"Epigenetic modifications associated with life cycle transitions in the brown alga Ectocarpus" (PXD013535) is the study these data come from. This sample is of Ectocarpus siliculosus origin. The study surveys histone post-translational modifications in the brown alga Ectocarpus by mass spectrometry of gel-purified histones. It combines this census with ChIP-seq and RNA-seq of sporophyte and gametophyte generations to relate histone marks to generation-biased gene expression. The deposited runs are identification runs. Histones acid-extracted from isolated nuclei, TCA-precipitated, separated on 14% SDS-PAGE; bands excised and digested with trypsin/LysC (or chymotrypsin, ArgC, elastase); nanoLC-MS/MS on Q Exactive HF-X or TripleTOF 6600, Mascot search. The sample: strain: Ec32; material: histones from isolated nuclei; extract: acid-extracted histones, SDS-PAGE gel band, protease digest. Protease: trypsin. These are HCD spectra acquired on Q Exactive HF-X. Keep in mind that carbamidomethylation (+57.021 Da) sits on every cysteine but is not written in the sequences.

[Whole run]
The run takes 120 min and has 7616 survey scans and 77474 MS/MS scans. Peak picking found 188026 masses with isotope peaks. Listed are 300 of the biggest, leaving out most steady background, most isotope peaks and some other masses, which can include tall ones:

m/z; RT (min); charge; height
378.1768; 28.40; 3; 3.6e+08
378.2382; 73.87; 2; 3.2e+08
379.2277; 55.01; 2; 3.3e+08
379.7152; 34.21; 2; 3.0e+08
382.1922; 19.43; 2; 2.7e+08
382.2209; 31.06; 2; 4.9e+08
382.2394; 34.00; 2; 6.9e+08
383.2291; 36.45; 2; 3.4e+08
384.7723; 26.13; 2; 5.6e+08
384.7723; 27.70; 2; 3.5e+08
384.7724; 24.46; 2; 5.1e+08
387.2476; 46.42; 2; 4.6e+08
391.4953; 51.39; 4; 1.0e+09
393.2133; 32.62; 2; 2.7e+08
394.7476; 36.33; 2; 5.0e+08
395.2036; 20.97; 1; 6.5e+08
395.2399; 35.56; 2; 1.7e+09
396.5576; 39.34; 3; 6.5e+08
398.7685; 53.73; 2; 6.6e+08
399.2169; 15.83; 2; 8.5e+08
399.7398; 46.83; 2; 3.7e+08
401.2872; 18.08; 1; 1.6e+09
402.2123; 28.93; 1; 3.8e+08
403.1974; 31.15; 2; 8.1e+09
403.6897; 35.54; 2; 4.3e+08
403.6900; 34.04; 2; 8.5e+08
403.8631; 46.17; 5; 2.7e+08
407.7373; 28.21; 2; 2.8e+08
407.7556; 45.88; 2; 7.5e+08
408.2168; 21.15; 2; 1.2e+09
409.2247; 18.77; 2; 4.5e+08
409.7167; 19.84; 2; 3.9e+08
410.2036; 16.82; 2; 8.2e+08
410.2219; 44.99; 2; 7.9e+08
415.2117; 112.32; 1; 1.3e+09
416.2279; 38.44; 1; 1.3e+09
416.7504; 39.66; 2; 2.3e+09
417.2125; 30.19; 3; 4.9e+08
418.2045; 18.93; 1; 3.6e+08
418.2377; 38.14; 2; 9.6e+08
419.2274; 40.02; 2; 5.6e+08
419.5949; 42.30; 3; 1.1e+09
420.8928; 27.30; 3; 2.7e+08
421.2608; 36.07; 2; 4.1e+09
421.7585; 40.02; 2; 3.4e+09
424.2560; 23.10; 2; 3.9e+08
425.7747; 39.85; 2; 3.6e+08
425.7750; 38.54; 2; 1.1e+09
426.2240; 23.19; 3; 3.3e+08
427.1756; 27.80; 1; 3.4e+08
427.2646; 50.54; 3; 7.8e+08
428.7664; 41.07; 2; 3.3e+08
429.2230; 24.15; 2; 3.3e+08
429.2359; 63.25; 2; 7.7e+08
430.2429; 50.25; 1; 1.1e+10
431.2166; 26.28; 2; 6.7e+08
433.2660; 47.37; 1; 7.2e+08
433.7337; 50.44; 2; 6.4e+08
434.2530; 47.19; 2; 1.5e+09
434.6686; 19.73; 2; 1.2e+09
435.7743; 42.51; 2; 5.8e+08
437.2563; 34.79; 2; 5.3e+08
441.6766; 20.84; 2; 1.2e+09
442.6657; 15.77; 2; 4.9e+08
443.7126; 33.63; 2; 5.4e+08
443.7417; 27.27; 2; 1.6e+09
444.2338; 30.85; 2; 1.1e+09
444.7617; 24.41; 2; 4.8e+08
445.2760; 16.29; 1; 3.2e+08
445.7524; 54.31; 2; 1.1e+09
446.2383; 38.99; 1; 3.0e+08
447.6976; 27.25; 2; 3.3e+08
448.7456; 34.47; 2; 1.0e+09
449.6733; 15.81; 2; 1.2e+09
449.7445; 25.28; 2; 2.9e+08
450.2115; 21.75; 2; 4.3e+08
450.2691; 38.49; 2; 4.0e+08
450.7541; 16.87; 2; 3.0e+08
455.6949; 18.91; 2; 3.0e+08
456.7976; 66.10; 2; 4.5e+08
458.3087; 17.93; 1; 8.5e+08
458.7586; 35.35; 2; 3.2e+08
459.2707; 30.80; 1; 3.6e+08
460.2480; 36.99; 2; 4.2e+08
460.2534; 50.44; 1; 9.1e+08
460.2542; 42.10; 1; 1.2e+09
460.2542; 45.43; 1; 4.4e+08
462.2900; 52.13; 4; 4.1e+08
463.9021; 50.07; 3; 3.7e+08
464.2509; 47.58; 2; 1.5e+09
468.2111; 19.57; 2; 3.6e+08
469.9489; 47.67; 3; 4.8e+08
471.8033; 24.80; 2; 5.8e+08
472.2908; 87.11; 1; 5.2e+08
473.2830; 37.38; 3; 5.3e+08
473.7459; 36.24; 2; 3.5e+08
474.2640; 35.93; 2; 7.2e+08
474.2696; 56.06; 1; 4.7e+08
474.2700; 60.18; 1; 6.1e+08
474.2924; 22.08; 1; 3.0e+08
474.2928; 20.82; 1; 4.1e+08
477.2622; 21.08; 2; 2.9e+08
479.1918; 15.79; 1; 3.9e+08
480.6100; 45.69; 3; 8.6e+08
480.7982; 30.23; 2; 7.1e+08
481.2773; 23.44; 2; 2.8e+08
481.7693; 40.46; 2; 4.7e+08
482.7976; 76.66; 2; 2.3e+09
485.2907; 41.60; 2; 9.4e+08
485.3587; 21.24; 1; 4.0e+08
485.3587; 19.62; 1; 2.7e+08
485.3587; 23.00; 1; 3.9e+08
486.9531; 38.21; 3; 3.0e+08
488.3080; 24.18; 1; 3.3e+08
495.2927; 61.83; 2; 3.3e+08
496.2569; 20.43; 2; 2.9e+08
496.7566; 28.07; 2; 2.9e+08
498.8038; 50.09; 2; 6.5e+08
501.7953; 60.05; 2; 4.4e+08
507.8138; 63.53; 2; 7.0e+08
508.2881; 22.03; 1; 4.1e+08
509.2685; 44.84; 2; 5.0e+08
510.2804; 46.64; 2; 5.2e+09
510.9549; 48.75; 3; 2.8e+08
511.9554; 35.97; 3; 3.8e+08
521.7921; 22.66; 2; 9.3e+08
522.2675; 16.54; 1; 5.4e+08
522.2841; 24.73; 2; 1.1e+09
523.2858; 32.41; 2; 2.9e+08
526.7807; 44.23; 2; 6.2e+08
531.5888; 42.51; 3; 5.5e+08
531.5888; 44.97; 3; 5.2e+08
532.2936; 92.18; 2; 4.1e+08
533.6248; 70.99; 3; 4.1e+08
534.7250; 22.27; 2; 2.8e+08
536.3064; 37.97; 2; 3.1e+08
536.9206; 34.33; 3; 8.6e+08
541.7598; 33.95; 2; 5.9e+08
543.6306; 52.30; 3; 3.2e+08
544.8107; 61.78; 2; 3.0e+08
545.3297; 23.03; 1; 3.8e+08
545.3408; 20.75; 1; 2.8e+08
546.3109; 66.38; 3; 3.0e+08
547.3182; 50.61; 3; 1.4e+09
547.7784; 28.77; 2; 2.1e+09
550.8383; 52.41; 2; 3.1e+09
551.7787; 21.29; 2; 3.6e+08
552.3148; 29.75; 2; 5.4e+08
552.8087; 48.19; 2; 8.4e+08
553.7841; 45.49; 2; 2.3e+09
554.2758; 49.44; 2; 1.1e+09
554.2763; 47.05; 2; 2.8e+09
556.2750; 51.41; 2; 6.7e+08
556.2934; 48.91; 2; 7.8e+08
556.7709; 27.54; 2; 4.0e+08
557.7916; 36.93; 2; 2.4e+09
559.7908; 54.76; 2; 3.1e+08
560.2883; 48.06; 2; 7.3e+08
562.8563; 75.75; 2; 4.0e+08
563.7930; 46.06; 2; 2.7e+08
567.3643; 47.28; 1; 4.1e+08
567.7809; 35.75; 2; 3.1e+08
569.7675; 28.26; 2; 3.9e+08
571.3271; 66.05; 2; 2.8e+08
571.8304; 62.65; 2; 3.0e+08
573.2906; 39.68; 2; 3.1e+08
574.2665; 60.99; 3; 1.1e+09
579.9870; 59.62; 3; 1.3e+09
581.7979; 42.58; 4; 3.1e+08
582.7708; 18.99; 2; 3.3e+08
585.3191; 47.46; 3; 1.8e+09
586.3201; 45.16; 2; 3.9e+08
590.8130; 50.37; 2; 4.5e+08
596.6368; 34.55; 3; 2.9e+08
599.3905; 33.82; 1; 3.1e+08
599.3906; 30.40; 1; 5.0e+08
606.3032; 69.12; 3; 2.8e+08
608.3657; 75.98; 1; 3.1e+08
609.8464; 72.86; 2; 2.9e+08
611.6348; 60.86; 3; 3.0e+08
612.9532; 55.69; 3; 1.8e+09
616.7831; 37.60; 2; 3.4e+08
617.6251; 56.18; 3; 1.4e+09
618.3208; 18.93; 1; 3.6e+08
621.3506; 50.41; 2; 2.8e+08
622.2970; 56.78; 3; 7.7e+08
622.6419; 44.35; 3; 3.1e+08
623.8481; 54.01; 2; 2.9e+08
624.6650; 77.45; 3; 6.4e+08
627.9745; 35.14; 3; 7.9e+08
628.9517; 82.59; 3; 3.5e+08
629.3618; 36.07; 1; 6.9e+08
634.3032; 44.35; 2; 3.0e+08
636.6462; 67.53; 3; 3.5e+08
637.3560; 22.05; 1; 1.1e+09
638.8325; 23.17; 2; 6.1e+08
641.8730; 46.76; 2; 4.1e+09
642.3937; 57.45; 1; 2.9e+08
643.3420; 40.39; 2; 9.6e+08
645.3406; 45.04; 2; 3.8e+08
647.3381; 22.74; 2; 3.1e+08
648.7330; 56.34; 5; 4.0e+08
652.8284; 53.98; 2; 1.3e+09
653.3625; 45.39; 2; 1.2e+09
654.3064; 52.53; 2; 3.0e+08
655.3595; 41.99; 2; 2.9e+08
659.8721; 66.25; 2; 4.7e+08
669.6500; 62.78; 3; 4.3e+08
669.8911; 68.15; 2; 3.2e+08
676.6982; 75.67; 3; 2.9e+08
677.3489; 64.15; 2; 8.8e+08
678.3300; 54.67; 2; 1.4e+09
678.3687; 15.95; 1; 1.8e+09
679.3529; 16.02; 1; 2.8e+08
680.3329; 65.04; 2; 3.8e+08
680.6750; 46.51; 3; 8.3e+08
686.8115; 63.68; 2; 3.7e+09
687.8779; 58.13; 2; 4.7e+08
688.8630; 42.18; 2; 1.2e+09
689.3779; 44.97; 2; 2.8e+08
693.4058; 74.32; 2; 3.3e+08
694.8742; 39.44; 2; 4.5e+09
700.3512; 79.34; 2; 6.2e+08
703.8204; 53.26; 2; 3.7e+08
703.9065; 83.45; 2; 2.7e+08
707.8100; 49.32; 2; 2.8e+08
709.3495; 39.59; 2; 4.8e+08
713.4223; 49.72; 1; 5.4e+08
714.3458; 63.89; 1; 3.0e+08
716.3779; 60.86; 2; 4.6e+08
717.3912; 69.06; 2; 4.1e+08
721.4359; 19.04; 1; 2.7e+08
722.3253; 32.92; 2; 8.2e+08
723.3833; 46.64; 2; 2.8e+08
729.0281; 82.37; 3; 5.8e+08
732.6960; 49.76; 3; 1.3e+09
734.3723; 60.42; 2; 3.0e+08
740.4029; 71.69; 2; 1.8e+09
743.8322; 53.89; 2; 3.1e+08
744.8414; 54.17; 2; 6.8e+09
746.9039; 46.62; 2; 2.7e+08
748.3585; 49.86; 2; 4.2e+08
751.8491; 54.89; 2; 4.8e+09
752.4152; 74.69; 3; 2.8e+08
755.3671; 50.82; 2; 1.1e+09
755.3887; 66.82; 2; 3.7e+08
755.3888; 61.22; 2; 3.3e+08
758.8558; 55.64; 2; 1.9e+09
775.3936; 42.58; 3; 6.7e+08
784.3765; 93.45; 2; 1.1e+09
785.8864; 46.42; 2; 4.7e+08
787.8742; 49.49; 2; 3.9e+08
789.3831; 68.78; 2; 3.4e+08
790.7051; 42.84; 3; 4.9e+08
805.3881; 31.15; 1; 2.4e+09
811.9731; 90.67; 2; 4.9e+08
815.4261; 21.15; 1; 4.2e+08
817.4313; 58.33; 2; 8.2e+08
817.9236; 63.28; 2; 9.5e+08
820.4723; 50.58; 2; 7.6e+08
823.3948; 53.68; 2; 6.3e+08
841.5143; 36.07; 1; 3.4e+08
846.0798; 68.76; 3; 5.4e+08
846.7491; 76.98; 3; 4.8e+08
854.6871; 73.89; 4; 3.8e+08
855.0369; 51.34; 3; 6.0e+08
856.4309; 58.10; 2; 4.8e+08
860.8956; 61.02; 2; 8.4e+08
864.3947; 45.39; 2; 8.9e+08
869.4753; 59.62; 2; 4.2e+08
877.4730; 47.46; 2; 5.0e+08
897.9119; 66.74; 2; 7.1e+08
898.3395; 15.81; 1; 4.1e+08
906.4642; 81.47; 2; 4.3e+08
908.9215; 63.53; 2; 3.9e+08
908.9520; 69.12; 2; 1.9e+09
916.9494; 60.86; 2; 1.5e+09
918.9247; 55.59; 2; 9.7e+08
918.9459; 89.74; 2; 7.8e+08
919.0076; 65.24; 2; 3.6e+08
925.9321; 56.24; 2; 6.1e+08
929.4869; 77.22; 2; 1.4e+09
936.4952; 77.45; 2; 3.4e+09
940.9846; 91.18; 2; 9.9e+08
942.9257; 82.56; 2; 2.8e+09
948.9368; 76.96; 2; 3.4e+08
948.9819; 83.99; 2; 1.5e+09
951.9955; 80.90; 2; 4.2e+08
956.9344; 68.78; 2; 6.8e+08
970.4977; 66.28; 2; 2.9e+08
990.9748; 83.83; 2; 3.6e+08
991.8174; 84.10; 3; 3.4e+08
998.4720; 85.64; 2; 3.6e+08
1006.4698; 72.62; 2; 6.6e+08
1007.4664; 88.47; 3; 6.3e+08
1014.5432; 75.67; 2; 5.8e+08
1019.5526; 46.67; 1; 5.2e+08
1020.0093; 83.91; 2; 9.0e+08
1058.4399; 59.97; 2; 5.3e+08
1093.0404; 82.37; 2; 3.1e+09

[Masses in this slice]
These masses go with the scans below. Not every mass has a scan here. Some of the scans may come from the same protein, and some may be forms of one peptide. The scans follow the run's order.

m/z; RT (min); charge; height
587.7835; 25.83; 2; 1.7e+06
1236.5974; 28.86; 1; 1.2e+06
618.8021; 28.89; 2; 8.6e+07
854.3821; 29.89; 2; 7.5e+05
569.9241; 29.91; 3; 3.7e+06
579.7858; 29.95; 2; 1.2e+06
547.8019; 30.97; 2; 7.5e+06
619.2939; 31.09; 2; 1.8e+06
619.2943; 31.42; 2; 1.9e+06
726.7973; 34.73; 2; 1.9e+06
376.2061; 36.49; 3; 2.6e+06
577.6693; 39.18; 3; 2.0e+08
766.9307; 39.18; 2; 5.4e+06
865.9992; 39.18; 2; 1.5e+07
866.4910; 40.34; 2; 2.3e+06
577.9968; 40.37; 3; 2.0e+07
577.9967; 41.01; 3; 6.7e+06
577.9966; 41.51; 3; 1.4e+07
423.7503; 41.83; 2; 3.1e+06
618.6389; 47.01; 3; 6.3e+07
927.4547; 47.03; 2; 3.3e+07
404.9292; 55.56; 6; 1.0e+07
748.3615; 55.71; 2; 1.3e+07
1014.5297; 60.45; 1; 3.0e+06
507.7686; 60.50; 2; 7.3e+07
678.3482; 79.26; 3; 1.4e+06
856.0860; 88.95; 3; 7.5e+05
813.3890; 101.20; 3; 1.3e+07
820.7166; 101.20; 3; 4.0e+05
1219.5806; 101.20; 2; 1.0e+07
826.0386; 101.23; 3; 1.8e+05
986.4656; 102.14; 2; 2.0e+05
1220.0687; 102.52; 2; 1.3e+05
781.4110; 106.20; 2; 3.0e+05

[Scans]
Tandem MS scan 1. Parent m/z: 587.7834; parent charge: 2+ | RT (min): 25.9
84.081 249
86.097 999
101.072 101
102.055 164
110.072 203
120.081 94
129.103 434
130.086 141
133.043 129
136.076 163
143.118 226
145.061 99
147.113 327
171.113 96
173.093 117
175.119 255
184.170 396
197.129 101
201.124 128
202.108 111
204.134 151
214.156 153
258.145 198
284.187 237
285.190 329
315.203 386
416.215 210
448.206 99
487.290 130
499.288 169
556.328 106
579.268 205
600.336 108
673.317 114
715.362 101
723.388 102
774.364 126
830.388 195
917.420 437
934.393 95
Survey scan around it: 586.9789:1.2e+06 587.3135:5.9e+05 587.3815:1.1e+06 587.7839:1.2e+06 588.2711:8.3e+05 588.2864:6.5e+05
Call: SGLSDDTP(ox)APAK (prob. 70%); or none of these (prob. 30%)
Fragment assignments:
immonium K-NH3 84.081
immonium L/I 86.097
y1-H2O 129.103
y1-NH3 130.086
int. GL-CO 143.118
b2 145.061
y1 147.113
int. GL 171.113
y2-NH3 201.124
b3 258.145
y3 315.203
y5 499.288
precursor-NH3 2+ 579.268
y6 600.336
y7 715.362
y8 830.388
y9 917.420

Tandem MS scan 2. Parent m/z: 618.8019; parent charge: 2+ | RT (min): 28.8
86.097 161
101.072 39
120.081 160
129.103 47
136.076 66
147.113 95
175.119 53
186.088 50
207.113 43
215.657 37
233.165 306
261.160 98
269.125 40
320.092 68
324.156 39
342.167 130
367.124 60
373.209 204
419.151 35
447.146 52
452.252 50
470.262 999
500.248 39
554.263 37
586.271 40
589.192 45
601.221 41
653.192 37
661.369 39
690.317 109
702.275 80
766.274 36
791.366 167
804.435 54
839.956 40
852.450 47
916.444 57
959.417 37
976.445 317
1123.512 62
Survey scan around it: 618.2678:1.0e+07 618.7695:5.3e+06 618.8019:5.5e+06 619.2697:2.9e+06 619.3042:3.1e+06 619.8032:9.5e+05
Call: IFGQTSNNAER (prob. 99%)
Fragment assignments:
immonium L/I 86.097
immonium Q 101.072
immonium F 120.081
y1 175.119
a2 233.165
b2 261.160
y6 690.317
y7 791.366
y9-NH3 959.417
y9 976.445
y10 1123.512

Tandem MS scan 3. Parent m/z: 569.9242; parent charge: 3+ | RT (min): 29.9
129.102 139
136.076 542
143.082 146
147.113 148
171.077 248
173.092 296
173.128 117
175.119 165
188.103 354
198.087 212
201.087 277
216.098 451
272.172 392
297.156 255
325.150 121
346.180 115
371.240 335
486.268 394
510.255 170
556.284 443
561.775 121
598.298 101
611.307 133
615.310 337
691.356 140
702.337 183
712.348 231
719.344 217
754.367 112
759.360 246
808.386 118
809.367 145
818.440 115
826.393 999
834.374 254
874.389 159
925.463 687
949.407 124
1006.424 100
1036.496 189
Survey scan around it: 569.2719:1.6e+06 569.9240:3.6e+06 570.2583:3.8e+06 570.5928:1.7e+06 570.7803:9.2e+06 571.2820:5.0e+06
Call: VRGEGGYDDGSEDVPR (prob. 99%)
Fragment assignments:
immonium Y 136.076
y1 175.119
y2 272.172
y3 371.240
y4 486.268
b6 556.284
y5 615.310
a7 691.356
y6 702.337
b7 719.344
y7 759.360
b8 834.374
y8 874.389
b9 949.407
b10 1006.424

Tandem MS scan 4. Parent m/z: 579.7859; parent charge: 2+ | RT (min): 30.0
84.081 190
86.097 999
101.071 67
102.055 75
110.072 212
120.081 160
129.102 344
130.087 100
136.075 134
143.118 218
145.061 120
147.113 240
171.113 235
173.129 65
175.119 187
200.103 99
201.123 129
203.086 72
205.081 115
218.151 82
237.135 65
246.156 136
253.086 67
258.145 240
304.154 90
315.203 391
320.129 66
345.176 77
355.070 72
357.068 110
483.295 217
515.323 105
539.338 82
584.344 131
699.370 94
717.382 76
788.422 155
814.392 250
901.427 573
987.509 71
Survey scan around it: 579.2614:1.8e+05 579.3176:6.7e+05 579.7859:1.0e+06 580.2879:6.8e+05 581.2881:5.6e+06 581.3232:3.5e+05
Call: SGLSDDTPAPAK (prob. 99%)
Fragment assignments:
immonium K-NH3 84.081
immonium L/I 86.097
y1-H2O 129.102
y1-NH3 130.087
int. GL-CO 143.118
b2 145.061
y1 147.113
int. GL 171.113
y2-NH3 201.123
y2 218.151
b3 258.145
y3 315.203
b4 345.176
y5 483.295
y6 584.344
y7 699.370
y8 814.392
y9 901.427

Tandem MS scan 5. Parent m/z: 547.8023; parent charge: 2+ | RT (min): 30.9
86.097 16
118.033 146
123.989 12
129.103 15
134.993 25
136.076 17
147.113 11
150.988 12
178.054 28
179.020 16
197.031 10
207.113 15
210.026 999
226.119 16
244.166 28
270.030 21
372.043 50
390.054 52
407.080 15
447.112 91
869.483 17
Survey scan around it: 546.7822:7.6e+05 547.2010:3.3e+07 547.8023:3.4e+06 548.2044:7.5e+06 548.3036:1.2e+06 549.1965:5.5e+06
Call: PQGNINNLPK (prob. 75%); or none of these (prob. 25%)
Fragment assignments:
immonium L/I 86.097
y1-H2O 129.103
y1 147.113
b2 226.119
y2 244.166
y8 869.483

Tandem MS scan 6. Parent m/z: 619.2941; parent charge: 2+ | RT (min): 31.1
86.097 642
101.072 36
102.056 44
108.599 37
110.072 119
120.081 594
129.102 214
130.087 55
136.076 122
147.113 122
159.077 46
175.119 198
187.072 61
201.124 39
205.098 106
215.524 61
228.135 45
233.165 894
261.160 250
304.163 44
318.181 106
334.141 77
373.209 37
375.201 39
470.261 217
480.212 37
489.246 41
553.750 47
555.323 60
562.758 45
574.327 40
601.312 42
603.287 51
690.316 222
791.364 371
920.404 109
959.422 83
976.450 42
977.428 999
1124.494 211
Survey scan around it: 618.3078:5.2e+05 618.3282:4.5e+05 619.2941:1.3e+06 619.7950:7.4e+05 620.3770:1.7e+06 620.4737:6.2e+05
Against scan 2, the neutral mass is about 0.98 Da heavier. Shared peaks include that scan's b2, y1, y6 and y7. Moved by the same mass: that scan's y9 to 977.428, y10 to 1124.494.
Call: IFGQ(deam)TSNNAER (prob. 99%)
Fragment assignments:
immonium L/I 86.097
immonium E 102.056
immonium F 120.081
int. GQ(deam)-CO 159.077
y1 175.119
int. GQ(deam) 187.072
int. FG 205.098
a2 233.165
b2 261.160
y2 304.163
b3 318.181
int. FGQ(deam) 334.141
y3 375.201
y9-H2O 2+ 480.212
y4 489.246
y10-H2O 2+ 553.750
y10 2+ 562.758
y5 603.287
y6 690.316
y7 791.364
y8 920.404
y9-H2O 959.422
y9 977.428
y10 1124.494

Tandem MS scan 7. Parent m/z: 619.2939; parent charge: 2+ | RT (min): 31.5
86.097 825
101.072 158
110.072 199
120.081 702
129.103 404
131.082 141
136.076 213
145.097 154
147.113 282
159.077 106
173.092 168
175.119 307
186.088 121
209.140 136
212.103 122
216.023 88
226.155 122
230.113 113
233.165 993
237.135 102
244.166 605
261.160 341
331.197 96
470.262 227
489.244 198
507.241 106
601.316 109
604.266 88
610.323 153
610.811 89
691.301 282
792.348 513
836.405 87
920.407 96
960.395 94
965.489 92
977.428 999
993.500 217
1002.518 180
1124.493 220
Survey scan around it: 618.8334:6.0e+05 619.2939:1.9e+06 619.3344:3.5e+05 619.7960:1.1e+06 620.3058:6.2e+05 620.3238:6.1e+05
Same precursor as scan 6 and at about the same time. A modification may sit on another residue here, which would move the fragments between the two sites. The peaks in common include scan 6's b2, y1, y4, y8, y9 and y10.
Call: IFGQTSN(deam)NAER (prob. 95%)
Fragment assignments:
immonium L/I 86.097
immonium Q 101.072
immonium F 120.081
y1 175.119
int. GQ 186.088
int. QT-H2O 212.103
int. QT 230.113
a2 233.165
b2 261.160
y4 489.244
y5 604.266
y6 691.301
y7 792.348
y8 920.407
y9-NH3 960.395
y9 977.428
y10 1124.493

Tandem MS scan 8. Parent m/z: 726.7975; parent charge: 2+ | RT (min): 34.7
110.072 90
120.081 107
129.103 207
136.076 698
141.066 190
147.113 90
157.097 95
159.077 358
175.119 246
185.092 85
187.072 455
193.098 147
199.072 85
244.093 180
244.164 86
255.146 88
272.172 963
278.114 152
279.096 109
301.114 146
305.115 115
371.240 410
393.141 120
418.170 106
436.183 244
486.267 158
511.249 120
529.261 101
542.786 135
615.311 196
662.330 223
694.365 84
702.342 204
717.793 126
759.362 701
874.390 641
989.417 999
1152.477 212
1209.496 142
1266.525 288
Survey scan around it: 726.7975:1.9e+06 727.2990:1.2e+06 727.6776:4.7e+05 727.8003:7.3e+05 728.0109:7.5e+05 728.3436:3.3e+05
Relative to scan 3, this peptide measures about 255.17 Da lighter. Shared peaks include that scan's y1, y2, y3, y4, y5, y6, y7 and y8. Moved by the same mass: scan 3's b6 to 301.114 (b4 here).
Call: GEGGYDDGSEDVPR (prob. 99%)
Fragment assignments:
immonium Y 136.076
a2 159.077
y1 175.119
b2 187.072
b3 244.093
y2-NH3 255.146
y2 272.172
int. GGY 278.114
int. YD 279.096
b4 301.114
y3 371.240
int. GGYD 393.141
y4 486.267
y5 615.311
y6 702.342
precursor-H2O 2+ 717.793
y7 759.362
y8 874.390
y9 989.417
y10 1152.477
y11 1209.496
y12 1266.525

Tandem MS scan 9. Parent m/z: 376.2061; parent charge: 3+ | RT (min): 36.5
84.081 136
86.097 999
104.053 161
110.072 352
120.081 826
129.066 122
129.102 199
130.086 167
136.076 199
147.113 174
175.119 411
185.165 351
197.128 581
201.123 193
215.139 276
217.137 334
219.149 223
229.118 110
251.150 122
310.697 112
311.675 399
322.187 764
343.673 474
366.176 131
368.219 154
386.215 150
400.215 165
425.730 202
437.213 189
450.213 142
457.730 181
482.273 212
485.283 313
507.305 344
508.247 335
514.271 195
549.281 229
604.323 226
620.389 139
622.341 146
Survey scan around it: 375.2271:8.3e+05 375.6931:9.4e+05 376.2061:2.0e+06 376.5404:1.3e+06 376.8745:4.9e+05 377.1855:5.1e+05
Call: VLDLHVQM(ox)R (prob. 99%)
Fragment assignments:
immonium L/I 86.097
immonium M 104.053
immonium H 110.072
y1 175.119
a2 185.165
y5-CH4SO 2+ 311.675
y5 2+ 343.673
int. DLH 366.176
y6-CH4SO 2+ 368.219
y3-CH4SO 386.215
y6 2+ 400.215
y7-CH4SO 2+ 425.730
y3 450.213
y7 2+ 457.730
y8-CH4SO 2+ 482.273
y4-CH4SO 485.283
y8 2+ 514.271
y4 549.281
y5-CH4SO 622.341

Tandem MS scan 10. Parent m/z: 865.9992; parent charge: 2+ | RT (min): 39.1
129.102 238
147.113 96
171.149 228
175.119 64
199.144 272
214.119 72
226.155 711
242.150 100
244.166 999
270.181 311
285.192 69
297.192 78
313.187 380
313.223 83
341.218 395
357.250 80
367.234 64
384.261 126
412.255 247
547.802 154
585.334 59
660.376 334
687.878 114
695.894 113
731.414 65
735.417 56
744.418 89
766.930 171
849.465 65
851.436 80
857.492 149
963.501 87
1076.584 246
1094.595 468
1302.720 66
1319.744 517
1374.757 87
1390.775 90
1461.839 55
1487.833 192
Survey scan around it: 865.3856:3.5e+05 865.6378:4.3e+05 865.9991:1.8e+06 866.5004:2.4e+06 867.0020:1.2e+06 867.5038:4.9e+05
Call: VVAAAPKPQGNINNLPK (prob. 99%)
Fragment assignments:
y1-H2O 129.102
y1 147.113
a2 171.149
b2 199.144
int. AAA 214.119
y2-H2O 226.155
int. VAA 242.150
y2 244.166
b3 270.181
int. APK 297.192
int. VAAA 313.187
a4 313.223
b4 341.218
y3 357.250
a5 384.261
b5 412.255
y10 2+ 547.802
y5 585.334
y12 2+ 660.376
b14 2+ 687.878
y13 2+ 695.894
y14 2+ 731.414
b15-H2O 2+ 735.417
b15 2+ 744.418
y15 2+ 766.930
precursor-NH3 2+ 857.492
y10 1094.595
y12-NH3 1302.720
y12 1319.744
b14 1374.757
y13 1390.775
b15 1487.833

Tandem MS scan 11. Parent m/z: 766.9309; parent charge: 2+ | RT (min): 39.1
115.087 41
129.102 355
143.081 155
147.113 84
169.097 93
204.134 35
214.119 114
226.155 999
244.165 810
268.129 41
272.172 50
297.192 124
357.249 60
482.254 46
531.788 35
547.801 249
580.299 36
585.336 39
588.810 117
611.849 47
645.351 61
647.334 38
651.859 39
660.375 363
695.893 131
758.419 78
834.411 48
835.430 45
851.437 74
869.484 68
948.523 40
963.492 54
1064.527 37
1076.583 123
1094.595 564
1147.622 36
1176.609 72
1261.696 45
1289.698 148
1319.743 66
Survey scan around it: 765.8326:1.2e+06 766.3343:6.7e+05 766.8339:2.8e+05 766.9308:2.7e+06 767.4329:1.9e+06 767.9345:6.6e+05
Against scan 10, this peptide measures about 198.14 Da lighter. The two peak together, so the shorter may have broken off the longer in the ion source. The peaks in common include that scan's y2, y3, y5, y10, y10 2+, y12, y12 2+ and y13 2+. Moved by the same mass, divided by the ion's charge: scan 10's b4 to 143.081 (b2 here), b5 to 214.119 (b3 here), b14 to 1176.609 (b12 here), b14 2+ to 588.810 (b12 2+ here), b15 to 1289.698 (b13 here).
Call: AAAPKPQGNINNLPK (prob. 99%)
Fragment assignments:
a2 115.087
y1-H2O 129.102
b2 143.081
y1 147.113
int. AP 169.097
b3 214.119
y2-H2O 226.155
y2 244.165
int. APK 297.192
y3 357.249
b11 2+ 531.788
y10 2+ 547.801
b12-NH3 2+ 580.299
y5 585.336
b12 2+ 588.810
y11 2+ 611.849
b13 2+ 645.351
y12-NH3 2+ 651.859
y12 2+ 660.375
y13 2+ 695.893
precursor-NH3 2+ 758.419
y8 869.484
b10 948.523
y10 1094.595
b12 1176.609
a13 1261.696
b13 1289.698
y12 1319.743

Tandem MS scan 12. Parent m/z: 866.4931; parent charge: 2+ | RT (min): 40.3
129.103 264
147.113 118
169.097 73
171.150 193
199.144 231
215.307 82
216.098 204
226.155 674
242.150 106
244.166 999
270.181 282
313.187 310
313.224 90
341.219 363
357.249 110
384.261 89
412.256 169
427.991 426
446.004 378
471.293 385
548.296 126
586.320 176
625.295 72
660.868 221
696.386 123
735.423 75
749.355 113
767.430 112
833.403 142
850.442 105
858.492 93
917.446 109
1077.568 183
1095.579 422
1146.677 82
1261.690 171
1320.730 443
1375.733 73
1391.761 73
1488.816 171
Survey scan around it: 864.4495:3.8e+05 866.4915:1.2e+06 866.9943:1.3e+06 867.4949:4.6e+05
Relative to scan 10, the neutral mass is about 0.99 Da heavier. The peaks in common include scan 10's b2, b3, b4, b5, y1, y2 and y3. Moved by the same mass, divided by the ion's charge: scan 10's b14 to 1375.733, b15 to 1488.816, y5 to 586.320, y10 to 1095.579, y10 2+ to 548.296.
Call: VVAAAPKPQGNIN(deam)NLPK (prob. 99%)
Fragment assignments:
y1-H2O 129.103
y1 147.113
int. AP 169.097
a2 171.150
b2 199.144
y2-H2O 226.155
int. VAA 242.150
y2 244.166
b3 270.181
int. VAAA 313.187
a4 313.224
b4 341.219
y3 357.249
a5 384.261
b5 412.256
y4 471.293
y10 2+ 548.296
y5 586.320
int. PQGNIN(deam) 625.295
y12 2+ 660.868
y13 2+ 696.386
y15 2+ 767.430
y10 1095.579
b13 1261.690
y12 1320.730
b14 1375.733
y13 1391.761
b15 1488.816

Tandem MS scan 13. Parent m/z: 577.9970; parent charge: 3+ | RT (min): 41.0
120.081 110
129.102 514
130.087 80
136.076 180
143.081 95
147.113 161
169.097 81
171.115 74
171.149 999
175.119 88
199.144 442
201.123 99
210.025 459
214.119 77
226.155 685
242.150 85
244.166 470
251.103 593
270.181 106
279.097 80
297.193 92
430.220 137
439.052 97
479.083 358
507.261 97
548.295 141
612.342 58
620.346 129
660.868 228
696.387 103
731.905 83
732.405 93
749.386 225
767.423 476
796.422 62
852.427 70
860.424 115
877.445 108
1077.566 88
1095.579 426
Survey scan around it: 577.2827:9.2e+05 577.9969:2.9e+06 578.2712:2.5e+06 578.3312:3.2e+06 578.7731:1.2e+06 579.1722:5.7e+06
Call: VVAAAPKPQGNIN(deam)NLPK (prob. 35%); or VVAAAPKPQGNINN(deam)LPK (prob. 35%); or VVAAAPKPQGN(deam)INNLPK (prob. 15%); or VVAAAPKPQ(deam)GNINNLPK (prob. 10%)
Fragment assignments, assuming the first:
y1-H2O 129.102
y1-NH3 130.087
int. AA 143.081
y1 147.113
int. AP 169.097
int. VA 171.115
a2 171.149
b2 199.144
int. AAA 214.119
y2-H2O 226.155
int. VAA 242.150
y2 244.166
b3 270.181
int. APK 297.193
y10 2+ 548.295
y11 2+ 612.342
y12 2+ 660.868
y13 2+ 696.387
y14 2+ 731.905
y14 2+ 13C 732.405
y15 2+ 767.423
y7-NH3 796.422
y10 1095.579

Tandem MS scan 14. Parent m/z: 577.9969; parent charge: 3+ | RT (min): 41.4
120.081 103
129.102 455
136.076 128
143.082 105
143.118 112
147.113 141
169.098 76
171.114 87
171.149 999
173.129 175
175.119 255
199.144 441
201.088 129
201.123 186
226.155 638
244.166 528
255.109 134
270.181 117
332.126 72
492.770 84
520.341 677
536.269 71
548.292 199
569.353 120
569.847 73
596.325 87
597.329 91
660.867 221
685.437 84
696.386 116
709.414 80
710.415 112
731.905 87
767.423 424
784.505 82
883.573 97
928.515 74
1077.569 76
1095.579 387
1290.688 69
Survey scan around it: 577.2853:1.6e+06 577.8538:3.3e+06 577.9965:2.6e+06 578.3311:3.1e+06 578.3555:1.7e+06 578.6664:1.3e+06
Call: VVAAAPKPQGNIN(deam)NLPK (prob. 25%); or VVAAAPKPQ(deam)GNINNLPK (prob. 20%); or VVAAAPKPQGN(deam)INNLPK (prob. 20%); or VVAAAPKPQGNINN(deam)LPK (prob. 20%)
Fragment assignments, assuming the first:
y1-H2O 129.102
int. AA 143.082
int. VA-CO 143.118
y1 147.113
int. AP 169.098
int. VA 171.114
a2 171.149
b2 199.144
y2-H2O 226.155
y2 244.166
b3 270.181
y10 2+ 548.292
y12 2+ 660.867
y13 2+ 696.386
y14 2+ 731.905
y15 2+ 767.423
y10 1095.579

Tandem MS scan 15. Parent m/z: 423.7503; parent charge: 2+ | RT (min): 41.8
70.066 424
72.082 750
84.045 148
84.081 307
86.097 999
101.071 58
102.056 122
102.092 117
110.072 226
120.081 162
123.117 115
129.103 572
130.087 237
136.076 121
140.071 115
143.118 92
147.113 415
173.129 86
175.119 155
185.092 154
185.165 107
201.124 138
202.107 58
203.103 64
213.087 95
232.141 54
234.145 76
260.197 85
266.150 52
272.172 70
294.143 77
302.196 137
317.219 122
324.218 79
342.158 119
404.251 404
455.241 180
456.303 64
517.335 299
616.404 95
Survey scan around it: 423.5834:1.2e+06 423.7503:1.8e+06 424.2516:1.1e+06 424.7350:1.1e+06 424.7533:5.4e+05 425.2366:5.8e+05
Call: ETVLSGLK (prob. 98%)
Fragment assignments:
immonium V 72.082
immonium E-H2O 84.045
immonium K-NH3 84.081
immonium L/I 86.097
a1 102.056
y1-H2O 129.103
y1-NH3 130.087
y1 147.113
int. TV-CO 173.129
int. TV 201.124
a2 203.103
b2-H2O 213.087
y2 260.197
y3 317.219
y4 404.251
y5 517.335
y6 616.404

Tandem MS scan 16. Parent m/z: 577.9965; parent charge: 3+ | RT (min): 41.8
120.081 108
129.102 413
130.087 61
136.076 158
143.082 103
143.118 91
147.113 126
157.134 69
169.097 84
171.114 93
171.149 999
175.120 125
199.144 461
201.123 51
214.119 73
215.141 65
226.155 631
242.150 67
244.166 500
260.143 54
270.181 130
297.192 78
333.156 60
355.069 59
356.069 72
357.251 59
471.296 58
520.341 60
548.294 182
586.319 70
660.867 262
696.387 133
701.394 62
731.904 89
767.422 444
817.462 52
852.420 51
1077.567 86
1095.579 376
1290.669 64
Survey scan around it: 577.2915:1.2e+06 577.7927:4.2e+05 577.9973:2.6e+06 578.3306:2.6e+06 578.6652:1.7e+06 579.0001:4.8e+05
The same neutral mass as scan 12, at another charge, but 2 min later. Recurring here: scan 12's y3, y4, y5, y10, y10 2+, y12 2+, y13 2+ and y15 2+.
Call: VVAAAPKPQGNIN(deam)NLPK (prob. 80%); or VVAAAPKPQGNINN(deam)LPK (prob. 15%)
Fragment assignments, assuming the first:
y1-H2O 129.102
y1-NH3 130.087
int. AA 143.082
int. VA-CO 143.118
y1 147.113
int. AP 169.097
int. VA 171.114
a2 171.149
b2 199.144
int. AAA 214.119
y2-H2O 226.155
int. VAA 242.150
y2 244.166
b3 270.181
int. APK 297.192
y3 357.251
y4 471.296
y10 2+ 548.294
y5 586.319
y12 2+ 660.867
y13 2+ 696.387
y14 2+ 731.904
y15 2+ 767.422
y10 1095.579

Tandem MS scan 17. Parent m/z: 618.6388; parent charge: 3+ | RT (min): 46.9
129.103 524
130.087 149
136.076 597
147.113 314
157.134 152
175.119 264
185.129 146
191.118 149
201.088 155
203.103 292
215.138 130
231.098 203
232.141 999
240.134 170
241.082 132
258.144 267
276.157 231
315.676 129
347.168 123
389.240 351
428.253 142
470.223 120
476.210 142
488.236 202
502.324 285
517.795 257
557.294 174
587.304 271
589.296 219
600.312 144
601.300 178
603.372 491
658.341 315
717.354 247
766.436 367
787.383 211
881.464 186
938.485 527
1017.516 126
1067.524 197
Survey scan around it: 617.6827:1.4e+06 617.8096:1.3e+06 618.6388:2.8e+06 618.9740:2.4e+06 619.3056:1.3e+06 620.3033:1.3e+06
Call: TEKEVAEEGDYTLLEK (prob. 99%)
Fragment assignments:
y1-H2O 129.103
y1-NH3 130.087
immonium Y 136.076
y1 147.113
int. AE 201.088
a2 203.103
int. TL 215.138
b2 231.098
y2-H2O 258.144
y2 276.157
y3 389.240
int. KEVA 428.253
b4-H2O 470.223
b4 488.236
y4 502.324
b5 587.304
y5 603.372
b6 658.341
y6 766.436
b7 787.383
y7 881.464
y8 938.485
y9 1067.524

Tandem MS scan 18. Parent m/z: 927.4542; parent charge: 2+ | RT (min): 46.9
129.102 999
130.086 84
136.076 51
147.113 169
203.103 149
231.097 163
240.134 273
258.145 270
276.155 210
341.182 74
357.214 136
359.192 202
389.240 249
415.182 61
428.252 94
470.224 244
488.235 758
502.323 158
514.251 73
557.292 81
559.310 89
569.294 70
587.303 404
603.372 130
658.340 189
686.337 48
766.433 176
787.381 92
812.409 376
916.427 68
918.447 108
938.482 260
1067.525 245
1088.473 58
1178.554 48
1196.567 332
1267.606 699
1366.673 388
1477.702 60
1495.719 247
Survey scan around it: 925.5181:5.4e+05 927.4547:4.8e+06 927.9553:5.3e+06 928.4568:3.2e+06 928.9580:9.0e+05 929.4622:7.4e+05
The same neutral mass as scan 17, at another charge and at about the same time. The peaks in common include that scan's y1, y2, y3, y4, y5, y6, y8 and y9.
Call: TEKEVAEEGDYTLLEK (prob. 99%)
Fragment assignments:
y1-H2O 129.102
y1-NH3 130.086
immonium Y 136.076
y1 147.113
a2 203.103
b2 231.097
y2-H2O 258.145
y2 276.155
b3-H2O 341.182
int. KEV 357.214
b3 359.192
y3 389.240
int. KEVA 428.252
b4-H2O 470.224
b4 488.235
y4 502.323
a5 559.310
b5-H2O 569.294
b5 587.303
y5 603.372
b6 658.340
y6 766.433
b7 787.381
y14 2+ 812.409
b8 916.427
precursor-H2O 2+ 918.447
y8 938.482
y9 1067.525
b10 1088.473
y10-H2O 1178.554
y10 1196.567
y11 1267.606
y12 1366.673
y13-H2O 1477.702
y13 1495.719

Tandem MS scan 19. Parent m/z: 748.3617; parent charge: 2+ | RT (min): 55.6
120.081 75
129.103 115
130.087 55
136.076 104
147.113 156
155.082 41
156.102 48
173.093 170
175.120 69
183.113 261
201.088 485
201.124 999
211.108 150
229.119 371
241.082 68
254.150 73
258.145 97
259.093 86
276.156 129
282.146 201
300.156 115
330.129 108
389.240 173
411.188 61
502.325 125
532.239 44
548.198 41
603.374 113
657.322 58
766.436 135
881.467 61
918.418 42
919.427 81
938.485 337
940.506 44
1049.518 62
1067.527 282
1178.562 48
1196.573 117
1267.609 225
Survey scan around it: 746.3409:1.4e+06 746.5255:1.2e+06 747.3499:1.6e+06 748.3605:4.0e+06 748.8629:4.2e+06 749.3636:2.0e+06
Relative to scan 18, the neutral mass is about 358.18 Da lighter. The peaks in common include that scan's y3, y4, y5, y6, y8, y9, y10 and y11. Moved by the same mass: scan 18's b5 to 229.119 (b2 here), b6 to 300.156 (b3 here).
Call: EVAEEGDYTLLEK (prob. 99%)
Fragment assignments:
y1-H2O 129.103
y1-NH3 130.087
immonium Y 136.076
y1 147.113
int. AE-CO 173.093
int. AE 201.088
a2 201.124
b2-H2O 211.108
b2 229.119
int. EE-H2O 241.082
y2-H2O 258.145
int. EE 259.093
y2 276.156
b3-H2O 282.146
b3 300.156
int. AEE 330.129
y3 389.240
b4-H2O 411.188
y4 502.325
y5 603.374
y6 766.436
y7 881.467
y8 938.485
y9-H2O 1049.518
y9 1067.527
y10-H2O 1178.562
y10 1196.573
y11 1267.609

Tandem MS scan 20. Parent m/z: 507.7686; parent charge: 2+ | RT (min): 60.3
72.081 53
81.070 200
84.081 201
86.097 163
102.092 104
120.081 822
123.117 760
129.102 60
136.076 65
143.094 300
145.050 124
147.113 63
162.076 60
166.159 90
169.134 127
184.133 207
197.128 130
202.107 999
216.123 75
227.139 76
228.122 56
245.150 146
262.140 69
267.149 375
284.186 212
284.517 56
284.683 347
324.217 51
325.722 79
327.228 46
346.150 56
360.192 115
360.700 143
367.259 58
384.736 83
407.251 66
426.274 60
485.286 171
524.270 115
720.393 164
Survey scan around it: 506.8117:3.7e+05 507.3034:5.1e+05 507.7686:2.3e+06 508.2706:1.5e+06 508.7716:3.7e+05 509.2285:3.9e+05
Call: FFPVYVDK (prob. 98%)
Fragment assignments:
immonium V 72.081
immonium K-NH3 84.081
immonium F 120.081
y1-H2O 129.102
immonium Y 136.076
y1 147.113
y2 262.140
a2 267.149
int. PVY 360.192
y6 2+ 360.700
y4 524.270
y6 720.393

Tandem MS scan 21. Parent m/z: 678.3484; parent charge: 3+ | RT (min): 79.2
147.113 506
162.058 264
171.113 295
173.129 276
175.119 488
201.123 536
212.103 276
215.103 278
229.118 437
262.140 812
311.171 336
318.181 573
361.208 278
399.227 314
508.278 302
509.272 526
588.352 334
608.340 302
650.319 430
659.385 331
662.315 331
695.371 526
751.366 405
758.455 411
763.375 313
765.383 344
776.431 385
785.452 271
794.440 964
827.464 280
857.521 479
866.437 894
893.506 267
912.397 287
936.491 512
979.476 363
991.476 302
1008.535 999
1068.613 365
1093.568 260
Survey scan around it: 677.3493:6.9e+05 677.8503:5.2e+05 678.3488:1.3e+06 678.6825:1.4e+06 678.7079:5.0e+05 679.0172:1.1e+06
Call: unassigned

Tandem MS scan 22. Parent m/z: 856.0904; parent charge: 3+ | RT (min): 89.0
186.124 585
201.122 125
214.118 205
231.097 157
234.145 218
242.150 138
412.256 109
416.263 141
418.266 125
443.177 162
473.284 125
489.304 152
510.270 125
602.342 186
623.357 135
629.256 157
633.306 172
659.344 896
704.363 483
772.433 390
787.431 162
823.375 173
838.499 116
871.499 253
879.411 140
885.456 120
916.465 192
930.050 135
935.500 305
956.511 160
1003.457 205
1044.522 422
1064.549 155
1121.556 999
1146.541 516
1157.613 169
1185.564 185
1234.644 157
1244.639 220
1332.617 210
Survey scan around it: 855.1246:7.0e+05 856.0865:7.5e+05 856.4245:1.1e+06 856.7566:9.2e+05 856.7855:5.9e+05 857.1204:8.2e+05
Call: KEADFIPSEEWLGEYLGEQGLR (prob. 90%)
Fragment assignments:
int. PSEE 443.177
y4 473.284
int. PSEEW 629.256
y6 659.344
b6 704.363
y7 772.433
y8 935.500
y9 1064.549
y10 1121.556
b10 1146.541
y11 1234.644
b11 1332.617

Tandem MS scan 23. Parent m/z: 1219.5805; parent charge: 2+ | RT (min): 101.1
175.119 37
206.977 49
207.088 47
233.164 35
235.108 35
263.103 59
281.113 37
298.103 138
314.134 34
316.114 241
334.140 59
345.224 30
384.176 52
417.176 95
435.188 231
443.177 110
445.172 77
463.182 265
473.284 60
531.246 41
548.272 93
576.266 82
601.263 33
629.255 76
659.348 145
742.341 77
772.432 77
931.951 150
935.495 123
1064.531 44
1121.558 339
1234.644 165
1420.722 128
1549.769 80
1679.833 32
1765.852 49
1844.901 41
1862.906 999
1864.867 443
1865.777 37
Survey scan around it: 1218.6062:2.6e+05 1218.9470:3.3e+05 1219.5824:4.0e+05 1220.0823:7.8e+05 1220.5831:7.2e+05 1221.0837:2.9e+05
Against scan 22, the neutral mass is about 128.10 Da lighter. Shared peaks include that scan's y4, y6, y7, y8, y9, y10 and y11. Shifted by that mass: scan 22's b6 to 576.266 (b5 here).
Call: EADFIPSEEWLGEYLGEQGLR (prob. 99%)
Fragment assignments:
y1 175.119
int. DF-CO 235.108
int. DF 263.103
b3-H2O 298.103
int. PSE 314.134
b3 316.114
int. ADF 334.140
y3 345.224
a4 435.188
int. PSEE 443.177
b4-H2O 445.172
b4 463.182
y4 473.284
a5 548.272
b5 576.266
int. PSEEW 629.255
y6 659.348
b7-H2O 742.341
y7 772.432
y16 2+ 931.951
y8 935.495
y9 1064.531
y10 1121.558
y11 1234.644
y12 1420.722
y13 1549.769
y15 1765.852
y16 1862.906

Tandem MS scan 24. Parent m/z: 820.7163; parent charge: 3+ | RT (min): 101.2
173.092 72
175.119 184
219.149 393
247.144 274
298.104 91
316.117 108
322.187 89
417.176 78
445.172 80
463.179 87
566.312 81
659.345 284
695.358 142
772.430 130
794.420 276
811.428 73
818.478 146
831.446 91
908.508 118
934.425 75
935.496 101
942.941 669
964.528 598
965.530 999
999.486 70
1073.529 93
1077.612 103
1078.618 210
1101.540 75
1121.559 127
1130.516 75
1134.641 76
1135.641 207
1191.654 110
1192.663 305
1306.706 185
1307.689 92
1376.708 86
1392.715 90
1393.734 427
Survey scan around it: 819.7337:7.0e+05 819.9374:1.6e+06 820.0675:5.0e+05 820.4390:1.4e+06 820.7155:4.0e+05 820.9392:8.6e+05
Call: EADFIPSEEWLGEYLGEQGLR plus a sodium ion in place of a proton (+21.982 Da), site not determined (prob. 40%); or none of these (prob. 60%)
Fragment assignments:
a2 173.092
y1 175.119
b3-H2O 298.104
b3 316.117
b4-H2O 445.172
b4 463.179
y6 659.345
y7 772.430
y16-NH3 2+ 934.425
y8 935.496
y16 2+ 942.941
y17 2+ 999.486
y10 1121.559
y19 2+ 1130.516

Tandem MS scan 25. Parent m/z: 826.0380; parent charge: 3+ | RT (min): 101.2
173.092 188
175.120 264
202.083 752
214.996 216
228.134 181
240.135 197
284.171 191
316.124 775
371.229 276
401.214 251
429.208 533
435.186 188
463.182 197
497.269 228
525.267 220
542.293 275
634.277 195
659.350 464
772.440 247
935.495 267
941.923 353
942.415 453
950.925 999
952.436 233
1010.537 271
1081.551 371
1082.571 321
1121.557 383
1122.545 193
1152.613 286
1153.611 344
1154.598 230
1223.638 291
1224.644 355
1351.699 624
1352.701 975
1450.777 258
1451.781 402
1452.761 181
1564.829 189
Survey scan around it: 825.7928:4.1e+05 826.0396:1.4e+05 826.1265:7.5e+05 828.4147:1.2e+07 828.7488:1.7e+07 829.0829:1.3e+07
Call: EADFIPSEEWLGEYLGEQGLR + a calcium ion in place of two protons (+37.947 Da) (site open) (prob. 40%); or none of these (prob. 60%)
Fragment assignments:
a2 173.092
y1 175.120
a4 435.186
b4 463.182
y6 659.350
y7 772.440
y8 935.495
y16-H2O 2+ 941.923
y16-NH3 2+ 942.415
y16 2+ 950.925
y10 1121.557

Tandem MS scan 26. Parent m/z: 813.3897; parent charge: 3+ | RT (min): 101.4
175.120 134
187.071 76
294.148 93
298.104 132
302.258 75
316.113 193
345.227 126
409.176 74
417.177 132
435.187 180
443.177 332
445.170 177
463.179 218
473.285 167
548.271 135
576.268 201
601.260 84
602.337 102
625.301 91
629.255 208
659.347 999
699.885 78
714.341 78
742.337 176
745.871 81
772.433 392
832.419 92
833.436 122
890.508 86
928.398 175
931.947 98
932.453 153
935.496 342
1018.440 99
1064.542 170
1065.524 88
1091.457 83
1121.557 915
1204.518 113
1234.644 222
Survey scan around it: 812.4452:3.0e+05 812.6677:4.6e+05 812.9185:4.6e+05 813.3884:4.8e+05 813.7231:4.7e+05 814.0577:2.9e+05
The same neutral mass as scan 23, in a different charge state and at about the same time. Recurring here: scan 23's y4, y6, y7, y8, y9, y10, y11 and y16 2+.
Call: EADFIPSEEWLGEYLGEQGLR (prob. 99%)
Fragment assignments:
y1 175.120
int. AD 187.071
b3-H2O 298.104
b3 316.113
y3 345.227
a4 435.187
int. PSEE 443.177
b4-H2O 445.170
b4 463.179
y4 473.285
a5 548.271
b5 576.268
int. PSEEW 629.255
y6 659.347
b7-H2O 742.337
y7 772.433
y16 2+ 931.947
y16 2+ 13C 932.453
y8 935.496
b9 1018.440
y9 1064.542
y10 1121.557
b10 1204.518
y11 1234.644

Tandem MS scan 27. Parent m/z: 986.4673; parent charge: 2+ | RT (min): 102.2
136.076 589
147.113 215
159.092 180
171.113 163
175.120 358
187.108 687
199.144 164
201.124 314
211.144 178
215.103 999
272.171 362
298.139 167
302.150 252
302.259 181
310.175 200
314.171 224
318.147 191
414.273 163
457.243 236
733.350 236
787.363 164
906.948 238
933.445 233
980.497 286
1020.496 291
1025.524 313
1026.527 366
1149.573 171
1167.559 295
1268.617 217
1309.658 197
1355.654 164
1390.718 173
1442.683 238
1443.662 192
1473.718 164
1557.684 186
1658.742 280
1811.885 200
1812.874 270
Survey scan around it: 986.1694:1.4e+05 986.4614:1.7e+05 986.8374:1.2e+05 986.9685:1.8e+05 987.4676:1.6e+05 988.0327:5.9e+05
Call: DVVTDSSTFSSLFEFYK (prob. 99%)
Fragment assignments:
immonium Y 136.076
y1 147.113
a2 187.108
int. VV 199.144
int. VT 201.124
b2 215.103
y2 310.175
b3 314.171
y3 457.243
y5 733.350
y8 1020.496
y9-H2O 1149.573
y9 1167.559
y10 1268.617
y11 1355.654
y12 1442.683
y13 1557.684
y14 1658.742

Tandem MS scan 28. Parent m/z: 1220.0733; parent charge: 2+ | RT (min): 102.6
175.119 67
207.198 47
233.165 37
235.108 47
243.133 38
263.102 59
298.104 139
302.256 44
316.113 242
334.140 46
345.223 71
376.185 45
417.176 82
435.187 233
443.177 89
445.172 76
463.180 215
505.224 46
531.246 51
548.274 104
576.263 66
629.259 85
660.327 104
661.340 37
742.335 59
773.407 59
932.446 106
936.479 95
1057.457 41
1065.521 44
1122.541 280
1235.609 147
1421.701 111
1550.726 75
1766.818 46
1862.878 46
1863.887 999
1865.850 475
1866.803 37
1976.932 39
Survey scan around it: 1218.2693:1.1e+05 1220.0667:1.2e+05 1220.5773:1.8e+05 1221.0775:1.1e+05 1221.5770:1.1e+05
Against scan 26, the neutral mass is about 0.98 Da heavier. Recurring here: scan 26's b3, b4, b5, y1 and y3. Moved by the same mass: that scan's y6 to 660.327, y7 to 773.407, y8 to 936.479, y9 to 1065.521, y10 to 1122.541.
Call: EADFIPSEEWLGEYLGEQ(deam)GLR (prob. 95%)
Fragment assignments:
y1 175.119
int. DF-CO 235.108
int. DF 263.102
b3-H2O 298.104
b3 316.113
int. ADF 334.140
y3 345.223
int. DFI 376.185
a4 435.187
int. PSEE 443.177
b4-H2O 445.172
b4 463.180
b5 576.263
int. PSEEW 629.259
y6 660.327
b7-H2O 742.335
y7 773.407
y16 2+ 932.446
y8 936.479
y9 1065.521
y10 1122.541
y11 1235.609
y12 1421.701
y13 1550.726
y15 1766.818
y16 1863.887
y17 1976.932

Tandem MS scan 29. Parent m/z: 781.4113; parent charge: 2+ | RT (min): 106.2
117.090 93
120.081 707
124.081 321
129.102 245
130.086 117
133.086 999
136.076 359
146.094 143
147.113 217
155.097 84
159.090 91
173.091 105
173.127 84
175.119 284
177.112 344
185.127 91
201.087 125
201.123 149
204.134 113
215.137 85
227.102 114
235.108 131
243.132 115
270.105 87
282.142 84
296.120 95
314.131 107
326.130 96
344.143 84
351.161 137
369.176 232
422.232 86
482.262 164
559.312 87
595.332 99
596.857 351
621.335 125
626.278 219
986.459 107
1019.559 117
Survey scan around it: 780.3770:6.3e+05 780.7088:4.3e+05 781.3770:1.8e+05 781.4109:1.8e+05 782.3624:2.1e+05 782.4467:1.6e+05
Call: not identified

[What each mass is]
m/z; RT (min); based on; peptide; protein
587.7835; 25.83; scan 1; SGLSDDTP(ox)APAK (uncertain); RxLR effector protein (D8LIG5), if the peptide is right
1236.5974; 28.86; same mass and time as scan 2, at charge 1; IFGQTSNNAER; RxLR effector protein (D8LIG5)
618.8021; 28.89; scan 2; IFGQTSNNAER; RxLR effector protein (D8LIG5)
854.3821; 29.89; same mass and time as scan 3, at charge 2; VRGEGGYDDGSEDVPR; Naphthoate synthase (D7FHN1)
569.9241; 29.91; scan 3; VRGEGGYDDGSEDVPR; Naphthoate synthase (D7FHN1)
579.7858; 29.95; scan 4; SGLSDDTPAPAK; RxLR effector protein (D8LIG5)
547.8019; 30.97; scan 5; PQGNINNLPK (uncertain); RxLR effector protein (D8LIG5), if the peptide is right
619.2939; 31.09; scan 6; IFGQ(deam)TSNNAER; RxLR effector protein (D8LIG5)
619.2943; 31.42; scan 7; IFGQTSN(deam)NAER; RxLR effector protein (D8LIG5)
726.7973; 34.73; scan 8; GEGGYDDGSEDVPR; Naphthoate synthase (D7FHN1)
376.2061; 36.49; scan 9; VLDLHVQM(ox)R; Naphthoate synthase (D7FHN1)
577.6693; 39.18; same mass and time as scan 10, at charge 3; VVAAAPKPQGNINNLPK; RxLR effector protein (D8LIG5)
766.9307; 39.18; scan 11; AAAPKPQGNINNLPK; RxLR effector protein (D8LIG5)
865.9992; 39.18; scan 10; VVAAAPKPQGNINNLPK; RxLR effector protein (D8LIG5)
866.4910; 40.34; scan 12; VVAAAPKPQGNIN(deam)NLPK; RxLR effector protein (D8LIG5)
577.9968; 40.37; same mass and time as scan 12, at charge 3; VVAAAPKPQGNIN(deam)NLPK; RxLR effector protein (D8LIG5)
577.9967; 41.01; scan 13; VVAAAPKPQGNIN(deam)NLPK (site uncertain); RxLR effector protein (D8LIG5)
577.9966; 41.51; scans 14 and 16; VVAAAPKPQGNIN(deam)NLPK (site uncertain); RxLR effector protein (D8LIG5)
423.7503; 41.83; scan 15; ETVLSGLK; AAA+ ATPase domain-containing protein (D7FW02)
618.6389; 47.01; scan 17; TEKEVAEEGDYTLLEK; RxLR effector protein (D8LIG5)
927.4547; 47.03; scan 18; TEKEVAEEGDYTLLEK; RxLR effector protein (D8LIG5)
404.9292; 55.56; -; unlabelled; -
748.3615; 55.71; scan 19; EVAEEGDYTLLEK; RxLR effector protein (D8LIG5)
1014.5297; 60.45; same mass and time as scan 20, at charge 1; FFPVYVDK; RxLR effector protein (D8LIG5)
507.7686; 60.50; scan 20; FFPVYVDK; RxLR effector protein (D8LIG5)
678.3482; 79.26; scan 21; unlabelled; -
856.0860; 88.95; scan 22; KEADFIPSEEWLGEYLGEQGLR; RxLR effector protein (D8LIG5)
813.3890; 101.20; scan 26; EADFIPSEEWLGEYLGEQGLR; RxLR effector protein (D8LIG5)
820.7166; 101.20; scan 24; EADFIPSEEWLGEYLGEQGLR with a sodium ion in place of a proton (+21.982 Da) (unlocalised) (only a guess); RxLR effector protein (D8LIG5), if the peptide is right
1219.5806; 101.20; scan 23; EADFIPSEEWLGEYLGEQGLR; RxLR effector protein (D8LIG5)
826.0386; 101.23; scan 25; EADFIPSEEWLGEYLGEQGLR with a calcium ion in place of two protons (+37.947 Da); the site is not settled (only a guess); RxLR effector protein (D8LIG5), if the peptide is right
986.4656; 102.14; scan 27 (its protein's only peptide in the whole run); DVVTDSSTFSSLFEFYK; RAN binding protein 16-like, protein transporter (Partial) (D7G3N6) (rests on one peptide)
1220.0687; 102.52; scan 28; EADFIPSEEWLGEYLGEQ(deam)GLR; RxLR effector protein (D8LIG5)
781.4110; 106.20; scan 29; unlabelled; -

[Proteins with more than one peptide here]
- Scans 2, 4, 6, 7, 10, 11, 12, 13, 14, 16, 17, 18, 19, 20, 22, 23, 26 and 28: 9 peptides of RxLR effector protein (Esi_0022_0100, D8LIG5). These scans cover residues 50-71, 77-103, 135-154 and 214-230 of its 232 residues. Scans 1, 5, 24 and 25 may belong here too.
- Scans 3, 8 and 9: 3 peptides of Naphthoate synthase (Esi_0109_0083, D7FHN1). These scans cover residues 59-74 and 77-85 of its 146 residues.